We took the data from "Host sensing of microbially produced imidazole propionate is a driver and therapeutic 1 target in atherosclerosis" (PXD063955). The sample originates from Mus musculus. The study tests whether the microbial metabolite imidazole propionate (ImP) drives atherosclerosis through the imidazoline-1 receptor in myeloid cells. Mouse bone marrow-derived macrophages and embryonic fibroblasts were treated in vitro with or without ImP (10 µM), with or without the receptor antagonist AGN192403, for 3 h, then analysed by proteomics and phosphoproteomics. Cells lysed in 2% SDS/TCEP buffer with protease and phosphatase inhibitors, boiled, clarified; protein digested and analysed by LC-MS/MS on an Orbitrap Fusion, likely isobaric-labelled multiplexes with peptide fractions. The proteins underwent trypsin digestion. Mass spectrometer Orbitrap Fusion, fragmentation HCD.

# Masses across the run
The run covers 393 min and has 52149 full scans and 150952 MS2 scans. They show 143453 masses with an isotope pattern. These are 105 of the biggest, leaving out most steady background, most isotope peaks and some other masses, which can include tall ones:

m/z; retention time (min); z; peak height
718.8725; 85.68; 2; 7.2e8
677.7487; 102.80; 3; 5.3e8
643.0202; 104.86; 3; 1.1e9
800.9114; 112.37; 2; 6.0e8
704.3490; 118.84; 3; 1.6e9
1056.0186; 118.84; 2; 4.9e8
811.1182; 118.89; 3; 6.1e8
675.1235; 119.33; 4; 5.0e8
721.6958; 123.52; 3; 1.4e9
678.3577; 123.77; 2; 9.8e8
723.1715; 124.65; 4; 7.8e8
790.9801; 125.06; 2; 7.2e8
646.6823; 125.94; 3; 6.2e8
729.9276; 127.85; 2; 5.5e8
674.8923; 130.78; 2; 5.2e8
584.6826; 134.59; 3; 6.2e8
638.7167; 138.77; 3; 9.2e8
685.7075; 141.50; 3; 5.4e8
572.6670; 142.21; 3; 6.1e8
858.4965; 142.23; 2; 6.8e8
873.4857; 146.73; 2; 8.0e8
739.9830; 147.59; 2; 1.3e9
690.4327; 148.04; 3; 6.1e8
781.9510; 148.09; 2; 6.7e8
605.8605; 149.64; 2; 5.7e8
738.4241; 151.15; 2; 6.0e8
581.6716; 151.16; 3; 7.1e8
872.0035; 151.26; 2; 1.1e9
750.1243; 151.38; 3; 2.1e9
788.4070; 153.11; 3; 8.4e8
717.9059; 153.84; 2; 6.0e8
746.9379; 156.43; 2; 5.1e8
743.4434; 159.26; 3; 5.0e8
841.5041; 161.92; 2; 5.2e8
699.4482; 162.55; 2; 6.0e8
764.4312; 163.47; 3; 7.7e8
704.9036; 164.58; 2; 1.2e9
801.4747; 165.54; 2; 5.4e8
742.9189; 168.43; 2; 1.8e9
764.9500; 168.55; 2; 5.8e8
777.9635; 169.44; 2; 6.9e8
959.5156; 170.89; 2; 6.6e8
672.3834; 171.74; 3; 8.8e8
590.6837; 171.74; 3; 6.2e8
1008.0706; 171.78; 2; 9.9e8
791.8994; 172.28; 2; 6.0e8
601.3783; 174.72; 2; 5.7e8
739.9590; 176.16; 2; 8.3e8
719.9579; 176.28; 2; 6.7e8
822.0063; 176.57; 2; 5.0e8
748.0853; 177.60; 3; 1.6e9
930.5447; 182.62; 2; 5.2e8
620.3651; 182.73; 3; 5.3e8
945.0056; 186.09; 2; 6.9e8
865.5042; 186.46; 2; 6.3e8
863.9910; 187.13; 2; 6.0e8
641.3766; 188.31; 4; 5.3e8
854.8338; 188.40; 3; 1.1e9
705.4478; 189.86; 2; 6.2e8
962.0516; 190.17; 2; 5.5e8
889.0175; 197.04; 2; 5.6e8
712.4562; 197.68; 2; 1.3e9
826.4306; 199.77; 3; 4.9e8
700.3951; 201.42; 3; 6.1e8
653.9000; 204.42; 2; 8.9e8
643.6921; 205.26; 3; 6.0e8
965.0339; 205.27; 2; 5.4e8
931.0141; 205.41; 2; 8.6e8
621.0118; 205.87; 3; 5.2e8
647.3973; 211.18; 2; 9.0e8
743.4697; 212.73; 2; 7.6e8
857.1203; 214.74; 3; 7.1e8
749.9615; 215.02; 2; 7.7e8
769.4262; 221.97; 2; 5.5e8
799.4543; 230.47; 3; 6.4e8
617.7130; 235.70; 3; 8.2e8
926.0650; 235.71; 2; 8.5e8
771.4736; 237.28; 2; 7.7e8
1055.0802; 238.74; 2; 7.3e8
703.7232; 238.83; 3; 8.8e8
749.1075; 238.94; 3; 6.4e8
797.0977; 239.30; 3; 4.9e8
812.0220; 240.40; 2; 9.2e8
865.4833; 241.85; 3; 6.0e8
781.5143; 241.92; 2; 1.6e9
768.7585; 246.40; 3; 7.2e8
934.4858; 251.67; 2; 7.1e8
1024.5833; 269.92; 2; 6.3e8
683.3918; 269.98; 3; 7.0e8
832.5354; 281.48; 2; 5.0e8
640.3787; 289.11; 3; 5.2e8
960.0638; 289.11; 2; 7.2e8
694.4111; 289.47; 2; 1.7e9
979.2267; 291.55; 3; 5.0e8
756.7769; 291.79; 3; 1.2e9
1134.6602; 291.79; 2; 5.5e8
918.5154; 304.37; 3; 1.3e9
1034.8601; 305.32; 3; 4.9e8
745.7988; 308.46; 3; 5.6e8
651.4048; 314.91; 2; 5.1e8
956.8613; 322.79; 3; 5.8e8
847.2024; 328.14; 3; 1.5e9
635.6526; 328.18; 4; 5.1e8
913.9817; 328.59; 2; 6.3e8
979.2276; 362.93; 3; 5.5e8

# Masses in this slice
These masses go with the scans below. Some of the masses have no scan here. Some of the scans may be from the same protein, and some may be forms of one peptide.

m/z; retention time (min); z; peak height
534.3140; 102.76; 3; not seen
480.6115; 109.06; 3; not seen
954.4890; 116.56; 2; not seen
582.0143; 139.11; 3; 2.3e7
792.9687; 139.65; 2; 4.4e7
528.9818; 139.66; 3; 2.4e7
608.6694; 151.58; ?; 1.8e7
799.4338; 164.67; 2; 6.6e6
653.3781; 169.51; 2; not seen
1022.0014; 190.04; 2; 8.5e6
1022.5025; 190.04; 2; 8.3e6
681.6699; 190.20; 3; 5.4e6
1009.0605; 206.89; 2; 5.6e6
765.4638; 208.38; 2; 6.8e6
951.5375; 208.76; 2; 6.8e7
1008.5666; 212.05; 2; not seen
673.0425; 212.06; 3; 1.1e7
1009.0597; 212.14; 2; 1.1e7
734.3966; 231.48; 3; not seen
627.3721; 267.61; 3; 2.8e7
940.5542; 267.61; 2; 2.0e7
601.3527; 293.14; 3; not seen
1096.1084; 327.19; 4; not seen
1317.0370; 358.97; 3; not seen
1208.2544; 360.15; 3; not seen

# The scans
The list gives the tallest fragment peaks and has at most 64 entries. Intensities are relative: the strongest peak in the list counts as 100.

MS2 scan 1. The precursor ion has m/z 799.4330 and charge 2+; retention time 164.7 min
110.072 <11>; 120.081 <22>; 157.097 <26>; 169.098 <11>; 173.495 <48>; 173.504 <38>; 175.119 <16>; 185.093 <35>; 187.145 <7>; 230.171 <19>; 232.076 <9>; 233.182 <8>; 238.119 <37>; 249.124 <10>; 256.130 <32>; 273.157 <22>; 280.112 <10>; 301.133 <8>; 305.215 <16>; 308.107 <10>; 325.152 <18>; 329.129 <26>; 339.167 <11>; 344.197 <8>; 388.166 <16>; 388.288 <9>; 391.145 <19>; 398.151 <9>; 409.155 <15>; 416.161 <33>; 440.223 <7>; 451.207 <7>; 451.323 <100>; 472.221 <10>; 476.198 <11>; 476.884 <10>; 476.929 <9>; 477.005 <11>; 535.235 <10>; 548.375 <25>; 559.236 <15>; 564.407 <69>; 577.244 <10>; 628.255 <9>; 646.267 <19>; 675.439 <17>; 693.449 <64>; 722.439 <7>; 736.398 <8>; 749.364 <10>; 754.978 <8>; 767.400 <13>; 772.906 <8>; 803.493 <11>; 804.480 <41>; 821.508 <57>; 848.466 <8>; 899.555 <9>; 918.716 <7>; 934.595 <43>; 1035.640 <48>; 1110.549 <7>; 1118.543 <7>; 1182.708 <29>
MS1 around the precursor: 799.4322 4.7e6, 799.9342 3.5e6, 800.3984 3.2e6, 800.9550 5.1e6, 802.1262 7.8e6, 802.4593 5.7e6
Putative peptide: SPAC(+57.02)FTLQELK(+304.21)
Conf.: 0.99
From: Ran GTPase-activating protein 1 (Rangap1, P46061)
Annotation: imm(F) (120.081), a2 (157.097), internal-PA (169.098), b2 (185.093), internal-AC(+57.02) (232.076), b3-H2O (238.119), internal-FT (249.124), b3 (256.130), internal-C(+57.02)F-CO (280.112), intact tag (305.215), internal-C(+57.02)F (308.107), internal-PAC(+57.02) (329.129), a4 (388.166), internal-C(+57.02)FT-H2O (391.145), b4-H2O (398.151), internal-C(+57.02)FT (409.155), b4 (416.161), y1 (451.323), internal-PAC(+57.02)F (476.198), y2 (564.407), internal-PAC(+57.02)FT (577.244), b6-H2O (646.267), y3-H2O (675.439), y3 (693.449), y4-H2O (803.493), y4-NH3 (804.480), y4 (821.508), y5 (934.595), y6 (1035.640), y7 (1182.708)

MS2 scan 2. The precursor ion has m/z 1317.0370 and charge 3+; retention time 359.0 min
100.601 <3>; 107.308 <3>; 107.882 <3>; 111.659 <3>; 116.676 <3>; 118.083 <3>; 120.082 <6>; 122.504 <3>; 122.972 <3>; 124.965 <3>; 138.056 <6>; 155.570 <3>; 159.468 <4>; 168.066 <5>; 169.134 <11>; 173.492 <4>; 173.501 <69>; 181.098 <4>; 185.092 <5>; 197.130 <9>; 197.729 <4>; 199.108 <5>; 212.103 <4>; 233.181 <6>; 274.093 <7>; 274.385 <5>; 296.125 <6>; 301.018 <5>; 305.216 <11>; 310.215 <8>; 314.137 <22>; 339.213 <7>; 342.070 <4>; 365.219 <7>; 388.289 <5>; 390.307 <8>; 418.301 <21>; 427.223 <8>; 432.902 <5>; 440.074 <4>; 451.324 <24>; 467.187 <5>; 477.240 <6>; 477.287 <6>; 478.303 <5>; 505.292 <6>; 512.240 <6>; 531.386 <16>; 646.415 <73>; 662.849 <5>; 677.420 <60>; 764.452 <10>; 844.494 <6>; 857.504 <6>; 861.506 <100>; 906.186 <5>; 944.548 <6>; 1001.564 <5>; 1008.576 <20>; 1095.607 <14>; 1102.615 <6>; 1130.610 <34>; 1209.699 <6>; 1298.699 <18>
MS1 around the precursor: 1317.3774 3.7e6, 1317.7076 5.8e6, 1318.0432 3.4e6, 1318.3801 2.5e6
Putative peptide: (+304.21)-ILDPNSGEPAPVLSSPTPTDLSTFLSFPSPEK(+304.21)
Conf.: 0.90
From: Ran GTPase-activating protein 1 (Rangap1, P46061)
Annotation: imm(F) (120.082), internal-PV-CO (169.134), internal-PT-H2O (181.098), internal-SP (185.092), internal-PV (197.130), internal-PT (199.108), internal-PN (212.103), internal-PTD-H2O (296.125), intact tag (305.216), internal-PVL (310.215), internal-PTD (314.137), y3^2+ (339.213), internal-PAPV (365.219), a1 (390.307), b1 (418.301), internal-PTDL (427.223), y1 (451.324), internal-PAPVL (478.303), internal-PTPTD (512.240), b2 (531.386), b3 (646.415), y3 (677.420), y4 (764.452), b5 (857.504), y5 (861.506), b6 (944.548), b7 (1001.564), y6 (1008.576), y7 (1095.607), a8 (1102.615), b8 (1130.610), b10 (1298.699)

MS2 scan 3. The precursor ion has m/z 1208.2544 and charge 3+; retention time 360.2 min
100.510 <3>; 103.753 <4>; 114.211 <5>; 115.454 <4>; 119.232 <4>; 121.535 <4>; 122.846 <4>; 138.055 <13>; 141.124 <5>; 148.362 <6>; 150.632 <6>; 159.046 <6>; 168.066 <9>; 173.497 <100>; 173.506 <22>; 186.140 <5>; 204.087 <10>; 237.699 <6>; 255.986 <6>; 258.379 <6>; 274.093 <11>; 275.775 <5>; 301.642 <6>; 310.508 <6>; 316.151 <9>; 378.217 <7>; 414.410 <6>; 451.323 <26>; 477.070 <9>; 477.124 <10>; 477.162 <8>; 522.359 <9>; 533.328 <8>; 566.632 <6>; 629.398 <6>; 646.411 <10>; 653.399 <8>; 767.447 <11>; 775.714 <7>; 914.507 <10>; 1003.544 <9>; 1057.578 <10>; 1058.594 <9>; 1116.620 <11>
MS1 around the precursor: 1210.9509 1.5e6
Putative peptide: (+304.21)-LDLN(+0.98)GNALGEEGC(+57.02)EQLQEVMDSFNMAK(+304.21) with an M+1 precursor
Conf.: 0.70
Alternative assignments: (+304.21)-LDLNGN(+0.98)ALGEEGC(+57.02)EQLQEVMDSFNMAK(+304.21) with an M+1 precursor, 0.15
From: Ran GTPase-activating protein 1 (Rangap1, P46061)
Annotation (first sequence): y1 (451.323), y2 (522.359), b2 (533.328), b3 (646.411), y3 (653.399), y4 (767.447), y5 (914.507), b7 (1003.544), b8 (1116.620)

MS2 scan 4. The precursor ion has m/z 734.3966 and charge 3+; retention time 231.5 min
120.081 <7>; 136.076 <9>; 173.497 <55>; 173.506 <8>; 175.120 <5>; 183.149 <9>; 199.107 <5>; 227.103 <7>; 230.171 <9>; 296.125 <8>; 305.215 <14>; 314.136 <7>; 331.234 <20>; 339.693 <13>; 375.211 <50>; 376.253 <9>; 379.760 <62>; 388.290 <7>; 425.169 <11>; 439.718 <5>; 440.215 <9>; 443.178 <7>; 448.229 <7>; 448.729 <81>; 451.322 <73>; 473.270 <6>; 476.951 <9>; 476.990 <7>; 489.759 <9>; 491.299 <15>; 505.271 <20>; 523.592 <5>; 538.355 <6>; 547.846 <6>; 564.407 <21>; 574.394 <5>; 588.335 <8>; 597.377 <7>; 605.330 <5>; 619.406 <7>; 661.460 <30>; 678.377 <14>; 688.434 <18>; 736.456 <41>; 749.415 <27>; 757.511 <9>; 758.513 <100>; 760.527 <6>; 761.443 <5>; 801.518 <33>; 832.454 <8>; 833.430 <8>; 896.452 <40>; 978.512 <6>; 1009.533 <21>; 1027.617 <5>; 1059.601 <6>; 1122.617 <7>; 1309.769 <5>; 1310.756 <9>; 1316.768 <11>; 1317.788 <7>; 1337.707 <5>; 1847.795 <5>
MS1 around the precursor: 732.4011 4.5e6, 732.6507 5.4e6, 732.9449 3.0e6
Putative peptide: no peptide assigned

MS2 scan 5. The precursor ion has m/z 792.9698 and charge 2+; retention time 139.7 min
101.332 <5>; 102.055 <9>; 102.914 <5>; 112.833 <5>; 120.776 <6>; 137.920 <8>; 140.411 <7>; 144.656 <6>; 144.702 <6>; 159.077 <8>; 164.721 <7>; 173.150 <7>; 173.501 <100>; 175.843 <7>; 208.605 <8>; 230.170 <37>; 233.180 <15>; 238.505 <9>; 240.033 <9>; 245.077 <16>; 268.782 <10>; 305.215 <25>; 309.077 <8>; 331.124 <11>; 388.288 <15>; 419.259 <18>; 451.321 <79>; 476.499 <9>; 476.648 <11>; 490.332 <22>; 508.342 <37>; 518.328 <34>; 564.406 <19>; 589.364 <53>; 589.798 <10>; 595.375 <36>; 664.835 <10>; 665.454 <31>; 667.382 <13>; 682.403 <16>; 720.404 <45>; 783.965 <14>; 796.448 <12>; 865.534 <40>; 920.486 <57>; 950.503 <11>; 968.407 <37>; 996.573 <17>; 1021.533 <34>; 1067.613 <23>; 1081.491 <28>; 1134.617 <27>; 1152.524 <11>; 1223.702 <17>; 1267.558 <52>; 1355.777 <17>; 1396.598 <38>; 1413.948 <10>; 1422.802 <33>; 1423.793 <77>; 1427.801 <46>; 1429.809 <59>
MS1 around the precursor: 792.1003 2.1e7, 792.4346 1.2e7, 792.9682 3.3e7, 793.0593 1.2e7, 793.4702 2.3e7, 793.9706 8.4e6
Putative peptide: (+304.21)-GGVAMAETLK(+304.21)
Conf.: 0.99
From: Ran GTPase-activating protein 1 (Rangap1, P46061)
Annotation: imm(E) (102.055), intact tag (305.215), b2 (419.259), y1 (451.321), a3 (490.332), b3 (518.328), y2 (564.406), b4 (589.364), y3 (665.454), b5 (720.404), prec-H2O^2+ (783.965), y5 (865.534), b7 (920.486), y6 (996.573), b8 (1021.533), y7 (1067.613), b9 (1134.617), y9 (1223.702)

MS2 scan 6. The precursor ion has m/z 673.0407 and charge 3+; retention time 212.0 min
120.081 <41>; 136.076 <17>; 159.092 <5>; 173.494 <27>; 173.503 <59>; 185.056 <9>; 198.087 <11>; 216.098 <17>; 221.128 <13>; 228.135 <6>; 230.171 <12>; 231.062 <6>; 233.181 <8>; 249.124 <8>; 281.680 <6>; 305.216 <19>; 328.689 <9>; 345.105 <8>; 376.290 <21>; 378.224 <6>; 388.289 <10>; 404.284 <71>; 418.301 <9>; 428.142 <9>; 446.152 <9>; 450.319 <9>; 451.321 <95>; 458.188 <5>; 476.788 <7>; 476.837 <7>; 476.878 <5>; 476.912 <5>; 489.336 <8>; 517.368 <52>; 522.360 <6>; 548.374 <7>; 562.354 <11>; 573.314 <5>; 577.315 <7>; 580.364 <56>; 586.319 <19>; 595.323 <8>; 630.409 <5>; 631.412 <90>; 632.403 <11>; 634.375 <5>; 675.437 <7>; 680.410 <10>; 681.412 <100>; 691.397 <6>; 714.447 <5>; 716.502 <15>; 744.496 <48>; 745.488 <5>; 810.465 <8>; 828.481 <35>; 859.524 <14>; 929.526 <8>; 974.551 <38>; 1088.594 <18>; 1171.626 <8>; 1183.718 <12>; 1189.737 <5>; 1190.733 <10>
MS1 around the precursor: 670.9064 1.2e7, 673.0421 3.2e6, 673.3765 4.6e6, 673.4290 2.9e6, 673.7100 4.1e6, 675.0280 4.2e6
Putative peptide: (+304.21)-VINLN(+0.98)DNTFTEK(+304.21)
Conf.: 0.99
From: Ran GTPase-activating protein 1 (Rangap1, P46061)
Annotation: imm(F) (120.081), internal-NT-H2O (198.087), internal-NT (216.098), internal-TF-CO (221.128), internal-IN (228.135), internal-N(+0.98)D (231.062), internal-TF (249.124), y2-H2O^2+ (281.680), intact tag (305.216), internal-N(+0.98)DN (345.105), a1 (376.290), b1 (404.284), internal-N(+0.98)DNT (446.152), y1 (451.321), internal-NLN(+0.98)D (458.188), b2 (517.368), y2-H2O (562.354), y2 (580.364), b3 (631.412), y3 (681.412), a4 (716.502), b4 (744.496), y4-H2O (810.465), y4 (828.481), b5 (859.524), y5 (929.526), b6 (974.551), b7 (1088.594), b8-H2O (1171.626)

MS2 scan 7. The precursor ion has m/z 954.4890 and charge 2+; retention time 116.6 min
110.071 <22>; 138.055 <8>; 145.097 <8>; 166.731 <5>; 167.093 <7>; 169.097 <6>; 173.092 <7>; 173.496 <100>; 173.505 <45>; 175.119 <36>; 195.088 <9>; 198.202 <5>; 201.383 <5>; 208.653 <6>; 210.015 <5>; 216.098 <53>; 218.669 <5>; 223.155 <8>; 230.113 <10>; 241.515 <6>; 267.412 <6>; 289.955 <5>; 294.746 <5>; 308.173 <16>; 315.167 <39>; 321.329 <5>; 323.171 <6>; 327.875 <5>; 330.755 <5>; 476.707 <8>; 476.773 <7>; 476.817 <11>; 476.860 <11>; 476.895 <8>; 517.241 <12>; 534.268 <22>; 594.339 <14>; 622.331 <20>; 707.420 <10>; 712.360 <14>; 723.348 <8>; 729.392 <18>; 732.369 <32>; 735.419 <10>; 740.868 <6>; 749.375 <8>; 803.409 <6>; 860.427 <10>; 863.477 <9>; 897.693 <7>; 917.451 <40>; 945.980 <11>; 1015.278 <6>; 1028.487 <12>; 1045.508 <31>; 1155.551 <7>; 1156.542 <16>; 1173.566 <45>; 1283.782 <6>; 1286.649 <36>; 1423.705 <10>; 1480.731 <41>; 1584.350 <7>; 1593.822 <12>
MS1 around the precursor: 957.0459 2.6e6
Putative peptide: no peptide assigned

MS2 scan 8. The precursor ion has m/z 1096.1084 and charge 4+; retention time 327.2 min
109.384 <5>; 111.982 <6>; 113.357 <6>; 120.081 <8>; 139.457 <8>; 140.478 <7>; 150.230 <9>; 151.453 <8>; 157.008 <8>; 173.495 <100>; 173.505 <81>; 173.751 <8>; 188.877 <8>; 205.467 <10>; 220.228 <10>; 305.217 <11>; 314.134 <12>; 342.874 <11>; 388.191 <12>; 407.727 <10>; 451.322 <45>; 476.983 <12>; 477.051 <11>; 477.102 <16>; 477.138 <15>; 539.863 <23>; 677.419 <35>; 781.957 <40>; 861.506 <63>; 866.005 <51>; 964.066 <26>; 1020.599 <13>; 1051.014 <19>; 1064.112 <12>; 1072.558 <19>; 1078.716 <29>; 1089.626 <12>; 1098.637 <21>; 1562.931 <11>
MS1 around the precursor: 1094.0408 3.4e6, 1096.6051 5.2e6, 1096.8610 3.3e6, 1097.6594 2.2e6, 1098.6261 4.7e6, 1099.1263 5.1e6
Against scan 2, this peptide measures about 432.32 Da heavier. Recurring here: scan 2's y1, y3 and y5. Moved by the same mass: that scan's b3 to 1078.716 (b4 here).
Putative peptide: (+304.21)-K(+304.21)ILDPNSGEPAPVLSSPTPTDLSTFLSFPSPEK(+304.21)
Conf.: 0.90
From: Ran GTPase-activating protein 1 (Rangap1, P46061)
Annotation: imm(F) (120.081), intact tag (305.217), internal-PTD (314.134), y1 (451.322), b4^2+ (539.863), y3 (677.419), b9^2+ (781.957), y5 (861.506), b11^2+ (866.005), b13^2+ (964.066), b14^2+ (1020.599), b4 (1078.716), b16-H2O^2+ (1098.637)

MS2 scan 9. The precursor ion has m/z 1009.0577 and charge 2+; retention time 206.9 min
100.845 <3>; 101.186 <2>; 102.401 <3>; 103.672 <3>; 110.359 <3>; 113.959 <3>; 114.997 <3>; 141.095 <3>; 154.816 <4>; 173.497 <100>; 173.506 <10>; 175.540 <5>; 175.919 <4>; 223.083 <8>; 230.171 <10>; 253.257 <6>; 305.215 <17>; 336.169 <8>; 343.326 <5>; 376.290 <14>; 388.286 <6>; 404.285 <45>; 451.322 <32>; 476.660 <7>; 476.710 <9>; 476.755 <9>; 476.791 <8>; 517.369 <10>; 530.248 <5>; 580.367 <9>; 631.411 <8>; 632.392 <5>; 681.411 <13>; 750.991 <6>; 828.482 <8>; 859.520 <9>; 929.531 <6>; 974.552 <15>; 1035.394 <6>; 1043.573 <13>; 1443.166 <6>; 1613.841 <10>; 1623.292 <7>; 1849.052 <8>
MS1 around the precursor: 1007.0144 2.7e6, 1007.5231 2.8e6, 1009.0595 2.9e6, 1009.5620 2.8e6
The same neutral mass as scan 6, at another charge, but 5 min earlier. The peaks in common include that scan's b3, b5, b6, y1, y2, y3, y4 and y5.
Putative peptide: (+304.21)-VINLN(+0.98)DNTFTEK(+304.21)
Conf.: 0.65
Alternative assignments: (+304.21)-VIN(+0.98)LNDNTFTEK(+304.21), 0.30
Positional isomers that this scan does not fully resolve.
From: Ran GTPase-activating protein 1 (Rangap1, P46061)
Annotation (first sequence): intact tag (305.215), a1 (376.290), b1 (404.285), y1 (451.322), b2 (517.369), y2 (580.367), b3 (631.411), y3 (681.411), y4 (828.482), b5 (859.520), y5 (929.531), b6 (974.552), y6 (1043.573), y11 (1613.841)

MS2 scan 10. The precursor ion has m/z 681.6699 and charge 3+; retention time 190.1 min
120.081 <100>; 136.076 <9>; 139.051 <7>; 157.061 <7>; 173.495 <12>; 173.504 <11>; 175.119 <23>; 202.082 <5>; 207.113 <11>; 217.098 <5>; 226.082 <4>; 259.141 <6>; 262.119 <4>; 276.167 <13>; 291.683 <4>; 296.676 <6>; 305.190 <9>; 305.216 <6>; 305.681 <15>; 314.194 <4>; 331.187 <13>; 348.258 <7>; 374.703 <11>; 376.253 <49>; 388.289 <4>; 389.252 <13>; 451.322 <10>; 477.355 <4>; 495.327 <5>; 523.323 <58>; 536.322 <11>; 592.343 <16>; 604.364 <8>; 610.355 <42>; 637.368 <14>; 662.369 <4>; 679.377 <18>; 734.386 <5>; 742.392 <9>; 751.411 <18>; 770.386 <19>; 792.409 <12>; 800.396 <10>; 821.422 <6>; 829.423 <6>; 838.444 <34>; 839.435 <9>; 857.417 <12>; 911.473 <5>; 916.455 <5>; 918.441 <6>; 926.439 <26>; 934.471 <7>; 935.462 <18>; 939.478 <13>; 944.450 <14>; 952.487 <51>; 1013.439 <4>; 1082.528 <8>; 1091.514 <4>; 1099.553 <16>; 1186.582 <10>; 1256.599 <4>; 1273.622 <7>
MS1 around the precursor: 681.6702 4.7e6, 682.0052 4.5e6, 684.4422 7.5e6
Putative peptide: (+304.21)-AFSC(+57.02)SSFNSNTFLTR
Conf.: 0.99
From: Ran GTPase-activating protein 1 (Rangap1, P46061)
Annotation: imm(F) (120.081), y1 (175.119), internal-NS (202.082), y2-NH3 (259.141), internal-FN (262.119), y2 (276.167), intact tag (305.216), a1 (348.258), b1 (376.253), y3 (389.252), a2 (495.327), b2 (523.323), y4 (536.322), b3-H2O (592.343), b3 (610.355), y5 (637.368), y6-NH3 (734.386), a4 (742.392), y6 (751.411), b4 (770.386), y7-NH3 (821.422), a5 (829.423), y7 (838.444), b5 (857.417), a6 (916.455), b6-H2O (926.439), y8-H2O (934.471), y8-NH3 (935.462), b6 (944.450), y8 (952.487), y9-NH3 (1082.528), b7 (1091.514), y9 (1099.553), y10 (1186.582), y11-NH3 (1256.599), y11 (1273.622)

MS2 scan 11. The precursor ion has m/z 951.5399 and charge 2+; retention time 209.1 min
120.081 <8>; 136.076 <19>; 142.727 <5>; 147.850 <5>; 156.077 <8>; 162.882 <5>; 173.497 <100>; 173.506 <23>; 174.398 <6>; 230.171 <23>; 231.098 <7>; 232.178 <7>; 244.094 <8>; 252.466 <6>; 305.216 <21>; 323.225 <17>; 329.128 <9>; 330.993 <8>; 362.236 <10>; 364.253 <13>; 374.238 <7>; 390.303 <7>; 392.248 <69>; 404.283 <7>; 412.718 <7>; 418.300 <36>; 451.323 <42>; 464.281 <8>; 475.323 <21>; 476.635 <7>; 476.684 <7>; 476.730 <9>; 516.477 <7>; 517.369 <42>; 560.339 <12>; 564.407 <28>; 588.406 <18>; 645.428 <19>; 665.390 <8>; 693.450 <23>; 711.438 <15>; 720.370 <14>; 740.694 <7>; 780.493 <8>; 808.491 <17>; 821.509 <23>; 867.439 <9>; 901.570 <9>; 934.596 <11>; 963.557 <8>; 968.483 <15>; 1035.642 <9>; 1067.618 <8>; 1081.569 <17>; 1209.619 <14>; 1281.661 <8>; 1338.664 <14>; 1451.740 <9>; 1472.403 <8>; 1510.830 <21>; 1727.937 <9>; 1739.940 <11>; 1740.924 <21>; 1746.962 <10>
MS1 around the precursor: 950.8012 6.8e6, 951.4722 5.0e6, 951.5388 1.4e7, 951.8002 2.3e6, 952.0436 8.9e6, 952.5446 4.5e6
Compared with scan 1, the neutral mass is about 304.21 Da heavier. Recurring here: scan 1's y1, y2, y3, y4, y5 and y6. Moved by the same mass: that scan's b3 to 560.339, b4 to 720.370.
Putative peptide: (+304.21)-SPAC(+57.02)FTLQELK(+304.21)
Conf.: 0.99
From: Ran GTPase-activating protein 1 (Rangap1, P46061)
Annotation: imm(F) (120.081), intact tag (305.216), internal-PAC(+57.02) (329.128), a1 (364.253), b1 (392.248), y1 (451.323), b3 (560.339), y2 (564.407), y3 (693.450), b4 (720.370), y4 (821.509), b5 (867.439), y5 (934.596), b6 (968.483), y6 (1035.642), b7 (1081.569), b9 (1338.664), y10 (1510.830)

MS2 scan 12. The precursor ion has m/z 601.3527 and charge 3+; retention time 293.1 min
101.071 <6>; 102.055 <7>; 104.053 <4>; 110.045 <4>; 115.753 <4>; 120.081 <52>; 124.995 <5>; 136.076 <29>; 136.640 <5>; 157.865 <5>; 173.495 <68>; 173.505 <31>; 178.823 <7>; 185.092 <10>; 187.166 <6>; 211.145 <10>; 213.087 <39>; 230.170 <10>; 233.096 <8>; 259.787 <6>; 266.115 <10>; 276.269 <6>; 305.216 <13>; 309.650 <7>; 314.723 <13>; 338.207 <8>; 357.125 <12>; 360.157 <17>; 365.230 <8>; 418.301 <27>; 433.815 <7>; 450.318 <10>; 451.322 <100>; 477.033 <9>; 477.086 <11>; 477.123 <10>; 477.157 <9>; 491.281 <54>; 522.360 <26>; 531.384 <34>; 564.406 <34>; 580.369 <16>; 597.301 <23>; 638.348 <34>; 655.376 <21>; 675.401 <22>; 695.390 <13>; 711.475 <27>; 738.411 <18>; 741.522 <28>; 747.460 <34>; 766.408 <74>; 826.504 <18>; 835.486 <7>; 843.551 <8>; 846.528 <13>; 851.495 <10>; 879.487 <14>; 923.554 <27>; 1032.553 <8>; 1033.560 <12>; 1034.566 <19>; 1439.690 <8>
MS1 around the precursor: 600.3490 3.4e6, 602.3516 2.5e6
Putative peptide: (+304.21)-GEFQLPDFLK(+304.21)
Conf.: 0.99
From: Protein-tyrosine sulfotransferase 1 (Tpst1, O70281)
Annotation: imm(Q) (101.071), imm(E) (102.055), imm(F) (120.081), intact tag (305.216), internal-PDF (360.157), y1 (451.322), b2 (491.281), y2 (564.406), b3 (638.348), y3 (711.475), a4 (738.411), b4 (766.408), y4 (826.504), a5 (851.495), b5 (879.487), y5 (923.554)

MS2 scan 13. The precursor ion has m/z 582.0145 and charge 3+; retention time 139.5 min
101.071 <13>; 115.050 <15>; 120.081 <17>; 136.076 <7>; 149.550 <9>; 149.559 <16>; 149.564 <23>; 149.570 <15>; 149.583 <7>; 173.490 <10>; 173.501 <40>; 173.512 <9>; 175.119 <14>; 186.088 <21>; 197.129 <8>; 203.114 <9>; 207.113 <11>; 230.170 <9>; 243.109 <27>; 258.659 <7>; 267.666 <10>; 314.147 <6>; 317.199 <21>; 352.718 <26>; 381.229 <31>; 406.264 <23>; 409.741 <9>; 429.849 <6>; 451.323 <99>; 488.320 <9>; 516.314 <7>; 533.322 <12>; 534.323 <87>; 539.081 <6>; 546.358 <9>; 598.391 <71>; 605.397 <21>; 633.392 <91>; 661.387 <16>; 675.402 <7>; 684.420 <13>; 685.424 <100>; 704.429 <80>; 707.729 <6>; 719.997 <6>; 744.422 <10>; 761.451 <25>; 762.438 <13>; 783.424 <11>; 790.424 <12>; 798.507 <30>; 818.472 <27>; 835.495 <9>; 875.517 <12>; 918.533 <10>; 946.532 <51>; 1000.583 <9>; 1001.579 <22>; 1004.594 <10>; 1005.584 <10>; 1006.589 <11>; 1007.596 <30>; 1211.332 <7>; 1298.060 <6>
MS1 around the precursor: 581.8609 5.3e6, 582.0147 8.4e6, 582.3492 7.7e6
Putative peptide: (+304.21)-TQVAGGQLSFK(+304.21)
Conf.: 0.99
From: Ran GTPase-activating protein 1 (Rangap1, P46061)
Annotation: imm(Q) (101.071), internal-GG (115.050), imm(F) (120.081), internal-GQ (186.088), internal-GGQ (243.109), internal-AGGQ (314.147), b1 (406.264), y1 (451.323), b2-H2O (516.314), b2 (534.323), y2 (598.391), a3 (605.397), b3 (633.392), y3 (685.424), b4 (704.429), b5-NH3 (744.422), b5 (761.451), y4 (798.507), b6 (818.472), a7 (918.533), b7 (946.532)

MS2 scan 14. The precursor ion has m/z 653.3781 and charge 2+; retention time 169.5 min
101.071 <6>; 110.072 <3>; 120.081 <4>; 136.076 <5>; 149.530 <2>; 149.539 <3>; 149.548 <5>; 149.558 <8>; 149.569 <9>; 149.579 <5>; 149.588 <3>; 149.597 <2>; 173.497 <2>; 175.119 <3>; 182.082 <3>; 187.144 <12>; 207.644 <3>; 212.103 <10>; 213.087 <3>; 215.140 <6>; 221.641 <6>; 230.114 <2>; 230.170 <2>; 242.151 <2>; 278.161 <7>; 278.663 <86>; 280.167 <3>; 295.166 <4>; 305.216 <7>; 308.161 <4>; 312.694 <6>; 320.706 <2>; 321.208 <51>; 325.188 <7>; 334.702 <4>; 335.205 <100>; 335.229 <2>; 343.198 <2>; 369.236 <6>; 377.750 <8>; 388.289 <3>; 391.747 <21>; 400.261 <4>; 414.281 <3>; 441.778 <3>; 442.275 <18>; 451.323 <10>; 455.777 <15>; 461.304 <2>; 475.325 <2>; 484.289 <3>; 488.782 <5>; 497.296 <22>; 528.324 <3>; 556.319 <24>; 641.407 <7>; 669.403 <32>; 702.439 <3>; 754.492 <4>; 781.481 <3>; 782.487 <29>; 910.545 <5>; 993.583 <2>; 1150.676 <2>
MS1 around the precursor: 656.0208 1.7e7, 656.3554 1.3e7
Putative peptide: (+304.21)-HNLLQTLY
Conf.: 0.99
From: Ran GTPase-activating protein 1 (Rangap1, P46061)
Annotation: imm(Q) (101.071), imm(H) (110.072), imm(Y) (136.076), y1 (182.082), y2 (295.166), intact tag (305.216), internal-LQT-H2O (325.188), internal-LQT (343.198), b4^2+ (391.747), a1 (414.281), b1 (442.275), b5^2+ (455.777), b6-H2O^2+ (497.296), a2 (528.324), b2 (556.319), a3 (641.407), b3 (669.403), a4 (754.492), b4 (782.487), b5 (910.545), b6-H2O (993.583)

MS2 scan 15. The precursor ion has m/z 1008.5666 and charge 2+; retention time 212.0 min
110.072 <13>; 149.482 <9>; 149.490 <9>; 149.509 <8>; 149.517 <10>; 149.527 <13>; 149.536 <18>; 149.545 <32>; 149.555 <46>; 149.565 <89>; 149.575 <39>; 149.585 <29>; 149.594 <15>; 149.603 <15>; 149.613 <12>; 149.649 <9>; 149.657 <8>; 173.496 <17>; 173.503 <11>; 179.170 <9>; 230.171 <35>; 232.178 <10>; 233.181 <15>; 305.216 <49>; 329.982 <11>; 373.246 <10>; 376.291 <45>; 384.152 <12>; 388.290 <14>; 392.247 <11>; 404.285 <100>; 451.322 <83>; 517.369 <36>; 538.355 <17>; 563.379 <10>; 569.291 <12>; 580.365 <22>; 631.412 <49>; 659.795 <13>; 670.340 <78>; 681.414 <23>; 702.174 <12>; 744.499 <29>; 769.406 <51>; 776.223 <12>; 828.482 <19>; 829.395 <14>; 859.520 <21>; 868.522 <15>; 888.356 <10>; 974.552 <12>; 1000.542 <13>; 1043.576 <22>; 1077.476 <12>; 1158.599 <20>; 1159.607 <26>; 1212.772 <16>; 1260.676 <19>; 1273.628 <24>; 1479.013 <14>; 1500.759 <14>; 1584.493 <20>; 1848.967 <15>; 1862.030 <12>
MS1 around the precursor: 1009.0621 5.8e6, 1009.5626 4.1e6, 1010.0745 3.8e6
Relative to scan 6, the neutral mass is about 0.98 Da lighter. Recurring here: scan 6's b1, b2, b3, b4, y1, y2, y3 and y4.
Putative peptide: (+304.21)-VINLNDNTFTEK(+304.21)
Conf.: 0.99
From: Ran GTPase-activating protein 1 (Rangap1, P46061)
Annotation: intact tag (305.216), a1 (376.291), b1 (404.285), y1 (451.322), b2 (517.369), y2 (580.365), b3 (631.412), y3 (681.414), b4 (744.499), y4 (828.482), y6 (1043.576), y7 (1158.599), y7 iso1 (1159.607)

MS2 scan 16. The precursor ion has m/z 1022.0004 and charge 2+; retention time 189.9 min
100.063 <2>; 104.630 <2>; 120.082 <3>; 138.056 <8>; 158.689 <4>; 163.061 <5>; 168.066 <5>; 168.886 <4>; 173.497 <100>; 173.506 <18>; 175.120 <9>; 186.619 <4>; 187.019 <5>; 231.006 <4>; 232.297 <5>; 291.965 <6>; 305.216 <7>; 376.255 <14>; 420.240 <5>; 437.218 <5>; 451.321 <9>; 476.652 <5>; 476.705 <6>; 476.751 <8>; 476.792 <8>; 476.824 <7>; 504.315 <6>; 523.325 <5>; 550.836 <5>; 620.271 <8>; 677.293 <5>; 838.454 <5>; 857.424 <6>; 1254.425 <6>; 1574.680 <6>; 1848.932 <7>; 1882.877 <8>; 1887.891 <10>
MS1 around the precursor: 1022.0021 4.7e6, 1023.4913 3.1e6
The same neutral mass as scan 10, in a different charge state and at about the same time. Shared peaks include that scan's b1, b2, b5, y1 and y7.
Putative peptide: (+304.21)-AFSC(+57.02)SSFNSNTFLTR
Conf.: 0.90
From: Ran GTPase-activating protein 1 (Rangap1, P46061)
Annotation: imm(F) (120.082), y1 (175.120), intact tag (305.216), b1 (376.255), y8^2+ (476.751), b2 (523.325), y7 (838.454), b5 (857.424)

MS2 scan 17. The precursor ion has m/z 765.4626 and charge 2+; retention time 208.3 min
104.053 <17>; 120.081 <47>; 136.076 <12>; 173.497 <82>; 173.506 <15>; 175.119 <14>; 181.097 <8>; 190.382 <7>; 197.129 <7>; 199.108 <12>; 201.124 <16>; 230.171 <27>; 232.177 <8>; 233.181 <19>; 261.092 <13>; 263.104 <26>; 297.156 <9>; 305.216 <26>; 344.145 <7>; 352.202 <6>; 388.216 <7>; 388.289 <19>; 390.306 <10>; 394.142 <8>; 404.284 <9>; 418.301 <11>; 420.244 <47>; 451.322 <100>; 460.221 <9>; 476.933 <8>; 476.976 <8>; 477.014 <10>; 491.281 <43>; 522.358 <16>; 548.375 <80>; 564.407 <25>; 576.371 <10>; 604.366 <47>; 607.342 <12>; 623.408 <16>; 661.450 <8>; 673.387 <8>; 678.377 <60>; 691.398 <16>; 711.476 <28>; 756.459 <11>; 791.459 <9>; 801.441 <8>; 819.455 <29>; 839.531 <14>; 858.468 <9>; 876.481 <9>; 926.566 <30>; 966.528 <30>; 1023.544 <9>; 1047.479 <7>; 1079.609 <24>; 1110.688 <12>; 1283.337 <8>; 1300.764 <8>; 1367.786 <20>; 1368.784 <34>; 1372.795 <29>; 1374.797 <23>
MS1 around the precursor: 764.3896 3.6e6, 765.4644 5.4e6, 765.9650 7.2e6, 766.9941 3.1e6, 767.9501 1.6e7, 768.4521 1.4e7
Putative peptide: (+304.21)-AISDQFLK(+304.21)
Conf.: 0.60
Alternative assignments: (+304.21)-LANSEFLK(+304.21), 0.10
The fragments do not clearly separate these candidates.
From: Predicted gene 1140 (Gm14692, A2BH01), if the peptide is right
Annotation (first sequence): imm(F) (120.081), intact tag (305.216), y1 (451.322), a3 (548.375), y2 (564.407), b3 (576.371), b4-H2O (673.387), b4 (691.398), y3 (711.476), prec-H2O^2+ (756.459), a5 (791.459), b5-H2O (801.441), b5 (819.455), y4 (839.531), b6 (966.528), b7 (1079.609)

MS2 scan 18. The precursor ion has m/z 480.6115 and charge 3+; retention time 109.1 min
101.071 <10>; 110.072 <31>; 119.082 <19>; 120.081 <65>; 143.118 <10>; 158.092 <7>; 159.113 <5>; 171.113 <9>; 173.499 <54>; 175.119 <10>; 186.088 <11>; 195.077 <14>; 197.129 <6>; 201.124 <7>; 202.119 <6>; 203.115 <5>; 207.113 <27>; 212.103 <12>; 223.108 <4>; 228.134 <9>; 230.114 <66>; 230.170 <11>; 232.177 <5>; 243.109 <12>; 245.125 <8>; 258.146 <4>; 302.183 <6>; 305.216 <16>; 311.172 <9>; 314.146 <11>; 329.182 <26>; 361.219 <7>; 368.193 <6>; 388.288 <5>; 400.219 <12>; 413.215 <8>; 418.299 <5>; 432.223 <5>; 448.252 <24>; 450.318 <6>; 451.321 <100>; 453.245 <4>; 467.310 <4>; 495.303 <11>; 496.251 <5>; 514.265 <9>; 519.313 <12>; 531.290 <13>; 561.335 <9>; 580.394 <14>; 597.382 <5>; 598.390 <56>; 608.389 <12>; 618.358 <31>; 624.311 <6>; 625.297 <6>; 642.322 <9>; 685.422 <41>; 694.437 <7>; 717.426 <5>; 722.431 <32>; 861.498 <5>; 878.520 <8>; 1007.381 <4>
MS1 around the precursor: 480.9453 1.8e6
Relative to scan 13, this peptide measures about 304.21 Da lighter. The peaks in common include that scan's y1, y2 and y3. Moved by the same mass: that scan's b2 to 230.114, b3 to 329.182, b4 to 400.219, b6 to 514.265, b7 to 642.322.
Putative peptide: TQVAGGQLSFK(+304.21)
Conf.: 0.99
From: Ran GTPase-activating protein 1 (Rangap1, P46061)
Annotation: imm(Q) (101.071), imm(F) (120.081), internal-VA-CO (143.118), internal-GQ-CO (158.092), internal-VA (171.113), internal-GQ (186.088), internal-LS (201.124), a2 (202.119), b2-H2O (212.103), internal-QV (228.134), b2 (230.114), internal-GGQ (243.109), intact tag (305.216), b3-H2O (311.172), internal-AGGQ (314.146), b3 (329.182), b4 (400.219), y1 (451.321), b6-H2O (496.251), b6 (514.265), y2 (598.390), b7-H2O (624.311), b7-NH3 (625.297), b7 (642.322), y3 (685.422)

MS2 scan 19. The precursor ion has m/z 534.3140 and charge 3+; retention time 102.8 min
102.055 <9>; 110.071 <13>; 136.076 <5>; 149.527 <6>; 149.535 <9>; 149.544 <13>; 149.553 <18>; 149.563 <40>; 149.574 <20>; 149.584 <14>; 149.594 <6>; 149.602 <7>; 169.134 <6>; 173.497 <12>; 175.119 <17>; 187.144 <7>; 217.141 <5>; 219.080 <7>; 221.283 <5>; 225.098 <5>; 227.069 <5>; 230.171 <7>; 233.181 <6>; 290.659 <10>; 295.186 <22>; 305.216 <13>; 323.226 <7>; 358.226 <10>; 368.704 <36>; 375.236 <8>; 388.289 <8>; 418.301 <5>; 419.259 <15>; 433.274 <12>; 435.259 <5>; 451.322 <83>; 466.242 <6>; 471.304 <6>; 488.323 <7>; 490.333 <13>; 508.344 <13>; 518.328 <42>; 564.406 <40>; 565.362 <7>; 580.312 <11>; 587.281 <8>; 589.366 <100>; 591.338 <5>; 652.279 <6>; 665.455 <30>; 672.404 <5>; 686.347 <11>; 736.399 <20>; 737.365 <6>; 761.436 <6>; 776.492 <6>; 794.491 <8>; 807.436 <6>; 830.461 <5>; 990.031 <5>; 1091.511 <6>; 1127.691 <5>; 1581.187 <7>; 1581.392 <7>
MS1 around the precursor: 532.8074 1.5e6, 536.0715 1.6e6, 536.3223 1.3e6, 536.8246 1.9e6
Against scan 5, the neutral mass is about 16.00 Da heavier. The peaks in common include scan 5's b2, b3, b4, y1, y2 and y3. Shifted by that mass: scan 5's b5 to 736.399.
Putative peptide: (+304.21)-GGVAM(+15.99)AETLK(+304.21)
Conf.: 0.99
From: Ran GTPase-activating protein 1 (Rangap1, P46061)
Annotation: imm(E) (102.055), internal-AM(+15.99) (219.080), intact tag (305.216), b2 (419.259), y5^2+ (433.274), y1 (451.322), a3 (490.333), b3 (518.328), y2 (564.406), b4 (589.366), y3 (665.455), b5-CH4SO (672.404), b5 (736.399), y4-H2O (776.492), y4 (794.491), b6 (807.436)

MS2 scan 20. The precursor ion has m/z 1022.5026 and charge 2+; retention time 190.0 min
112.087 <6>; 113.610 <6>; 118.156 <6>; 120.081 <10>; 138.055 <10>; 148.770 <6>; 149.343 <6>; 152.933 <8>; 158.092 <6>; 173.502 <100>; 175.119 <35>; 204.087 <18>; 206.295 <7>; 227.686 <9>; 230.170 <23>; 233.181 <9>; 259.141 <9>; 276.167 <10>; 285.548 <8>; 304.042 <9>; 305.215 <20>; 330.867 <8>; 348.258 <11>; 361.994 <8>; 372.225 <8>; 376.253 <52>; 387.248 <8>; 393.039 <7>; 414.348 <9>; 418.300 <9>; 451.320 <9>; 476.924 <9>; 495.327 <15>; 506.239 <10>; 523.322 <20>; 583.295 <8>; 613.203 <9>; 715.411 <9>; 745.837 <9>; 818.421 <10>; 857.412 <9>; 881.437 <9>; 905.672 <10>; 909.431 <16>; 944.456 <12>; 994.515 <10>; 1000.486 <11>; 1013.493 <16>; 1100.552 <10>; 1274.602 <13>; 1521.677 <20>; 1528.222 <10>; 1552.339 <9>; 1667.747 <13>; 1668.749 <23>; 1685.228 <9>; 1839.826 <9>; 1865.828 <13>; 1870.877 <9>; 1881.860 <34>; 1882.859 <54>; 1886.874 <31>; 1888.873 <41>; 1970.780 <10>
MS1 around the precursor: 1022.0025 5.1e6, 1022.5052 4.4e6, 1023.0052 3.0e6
Putative peptide: (+304.21)-AFSC(+57.02)SSFNSN(+0.98)TFLTR
Conf.: 0.35
Alternative assignments: (+304.21)-AFSC(+57.02)SSFN(+0.98)SNTFLTR, 0.30; (+304.21)-AFSC(+57.02)SSFNSNTFLTR with an M+1 precursor, 0.20
The extra dalton could be deamidation or an isotope peak.
From: Ran GTPase-activating protein 1 (Rangap1, P46061)
Annotation (first sequence): imm(R-NH3) (112.087), imm(F) (120.081), y1-NH3 (158.092), y1 (175.119), y2-NH3 (259.141), y2 (276.167), intact tag (305.215), a1 (348.258), y3-NH3 (372.225), b1 (376.253), a2 (495.327), b2 (523.322), b5 (857.412), b6 (944.456), prec-H2O^2+ (1013.493), y9 (1100.552), y11 (1274.602), y13 (1521.677), y14 (1668.749)

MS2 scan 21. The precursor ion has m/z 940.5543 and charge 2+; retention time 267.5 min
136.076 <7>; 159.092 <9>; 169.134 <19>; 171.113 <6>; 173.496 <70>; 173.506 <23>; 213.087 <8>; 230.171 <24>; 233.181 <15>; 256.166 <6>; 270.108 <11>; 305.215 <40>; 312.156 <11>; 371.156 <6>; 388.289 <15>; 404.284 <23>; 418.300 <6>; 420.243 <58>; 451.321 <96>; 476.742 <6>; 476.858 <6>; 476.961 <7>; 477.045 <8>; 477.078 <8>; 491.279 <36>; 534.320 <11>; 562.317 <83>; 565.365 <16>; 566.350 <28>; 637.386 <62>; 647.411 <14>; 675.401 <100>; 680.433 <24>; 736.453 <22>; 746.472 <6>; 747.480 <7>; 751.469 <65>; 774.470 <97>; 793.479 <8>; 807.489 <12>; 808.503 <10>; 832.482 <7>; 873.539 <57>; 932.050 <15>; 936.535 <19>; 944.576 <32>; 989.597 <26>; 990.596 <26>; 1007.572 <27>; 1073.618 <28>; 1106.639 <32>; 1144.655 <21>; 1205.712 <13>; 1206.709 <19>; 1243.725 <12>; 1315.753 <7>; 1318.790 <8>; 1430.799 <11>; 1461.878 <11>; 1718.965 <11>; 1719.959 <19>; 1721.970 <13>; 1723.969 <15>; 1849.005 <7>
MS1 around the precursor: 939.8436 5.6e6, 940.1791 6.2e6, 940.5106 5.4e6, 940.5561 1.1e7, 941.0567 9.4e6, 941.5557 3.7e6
Putative peptide: (+304.21)-DAALVVAEAVADK(+304.21)
Conf.: 0.99
From: Ran GTPase-activating protein 1 (Rangap1, P46061)
Annotation: internal-VA (171.113), internal-AAL (256.166), intact tag (305.215), b1 (420.243), y1 (451.321), b2 (491.279), a3 (534.320), b3 (562.317), y2 (566.350), y3 (637.386), a4 (647.411), b4 (675.401), y4 (736.453), a5 (746.472), b5 (774.470), y5 (807.489), b6 (873.539), prec-NH3^2+ (932.050), y6 (936.535), b7 (944.576), y7 (1007.572), b8 (1073.618), y8 (1106.639), b9 (1144.655), y9 (1205.712), y9 iso1 (1206.709), b10 (1243.725), y10 (1318.790)
Likely interfering peptide: (+304.21)-VYLAPDGTSAEYGSIPVDINK(+304.21) [z=3] - y2 (565.365), b3 (680.433), b4 (751.469), y4 (793.479), y6 (989.597)

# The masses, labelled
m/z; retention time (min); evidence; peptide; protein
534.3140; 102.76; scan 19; (+304.21)-GGVAM(+15.99)AETLK(+304.21); Rangap1
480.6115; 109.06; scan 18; TQVAGGQLSFK(+304.21); Rangap1
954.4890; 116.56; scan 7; unknown; -
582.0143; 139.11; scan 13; (+304.21)-TQVAGGQLSFK(+304.21); Rangap1
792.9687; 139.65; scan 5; (+304.21)-GGVAMAETLK(+304.21); Rangap1
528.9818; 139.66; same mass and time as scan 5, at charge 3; (+304.21)-GGVAMAETLK(+304.21); Rangap1
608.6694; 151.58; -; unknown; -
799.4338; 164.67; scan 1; SPAC(+57.02)FTLQELK(+304.21); Rangap1
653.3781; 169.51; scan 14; (+304.21)-HNLLQTLY; Rangap1
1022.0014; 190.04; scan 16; (+304.21)-AFSC(+57.02)SSFNSNTFLTR; Rangap1
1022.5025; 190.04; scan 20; (+304.21)-AFSC(+57.02)SSFNSN(+0.98)TFLTR (uncertain); Rangap1
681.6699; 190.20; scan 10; (+304.21)-AFSC(+57.02)SSFNSNTFLTR; Rangap1
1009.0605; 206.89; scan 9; (+304.21)-VINLN(+0.98)DNTFTEK(+304.21) (site uncertain); Rangap1
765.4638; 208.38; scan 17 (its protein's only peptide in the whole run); (+304.21)-AISDQFLK(+304.21) (uncertain); Predicted gene 1140 (A2BH01), if the peptide is right (rests on one peptide)
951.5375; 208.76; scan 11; (+304.21)-SPAC(+57.02)FTLQELK(+304.21); Rangap1
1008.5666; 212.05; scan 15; (+304.21)-VINLNDNTFTEK(+304.21); Rangap1
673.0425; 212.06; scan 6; (+304.21)-VINLN(+0.98)DNTFTEK(+304.21); Rangap1
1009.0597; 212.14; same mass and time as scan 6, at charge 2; (+304.21)-VINLN(+0.98)DNTFTEK(+304.21); Rangap1
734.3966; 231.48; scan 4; unknown; -
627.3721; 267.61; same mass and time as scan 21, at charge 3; (+304.21)-DAALVVAEAVADK(+304.21); Rangap1
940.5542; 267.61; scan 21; (+304.21)-DAALVVAEAVADK(+304.21); Rangap1
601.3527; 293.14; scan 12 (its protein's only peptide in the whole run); (+304.21)-GEFQLPDFLK(+304.21); Tpst1 (rests on one peptide)
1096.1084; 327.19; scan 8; (+304.21)-K(+304.21)ILDPNSGEPAPVLSSPTPTDLSTFLSFPSPEK(+304.21); Rangap1
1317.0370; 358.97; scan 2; (+304.21)-ILDPNSGEPAPVLSSPTPTDLSTFLSFPSPEK(+304.21); Rangap1
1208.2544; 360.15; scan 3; (+304.21)-LDLN(+0.98)GNALGEEGC(+57.02)EQLQEVMDSFNMAK(+304.21) with an M+1 precursor (uncertain); Rangap1

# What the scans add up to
- Scans 1, 2, 3, 5, 6, 8, 9, 10, 11, 13, 14, 15, 16, 18, 19, 20 and 21: 10 peptides of Ran GTPase-activating protein 1 (Rangap1, P46061). These scans cover residues 16-26, 138-148, 240-261, 308-320, 326-352, 415-447, 503-517 and 580-587 of its 589 residues.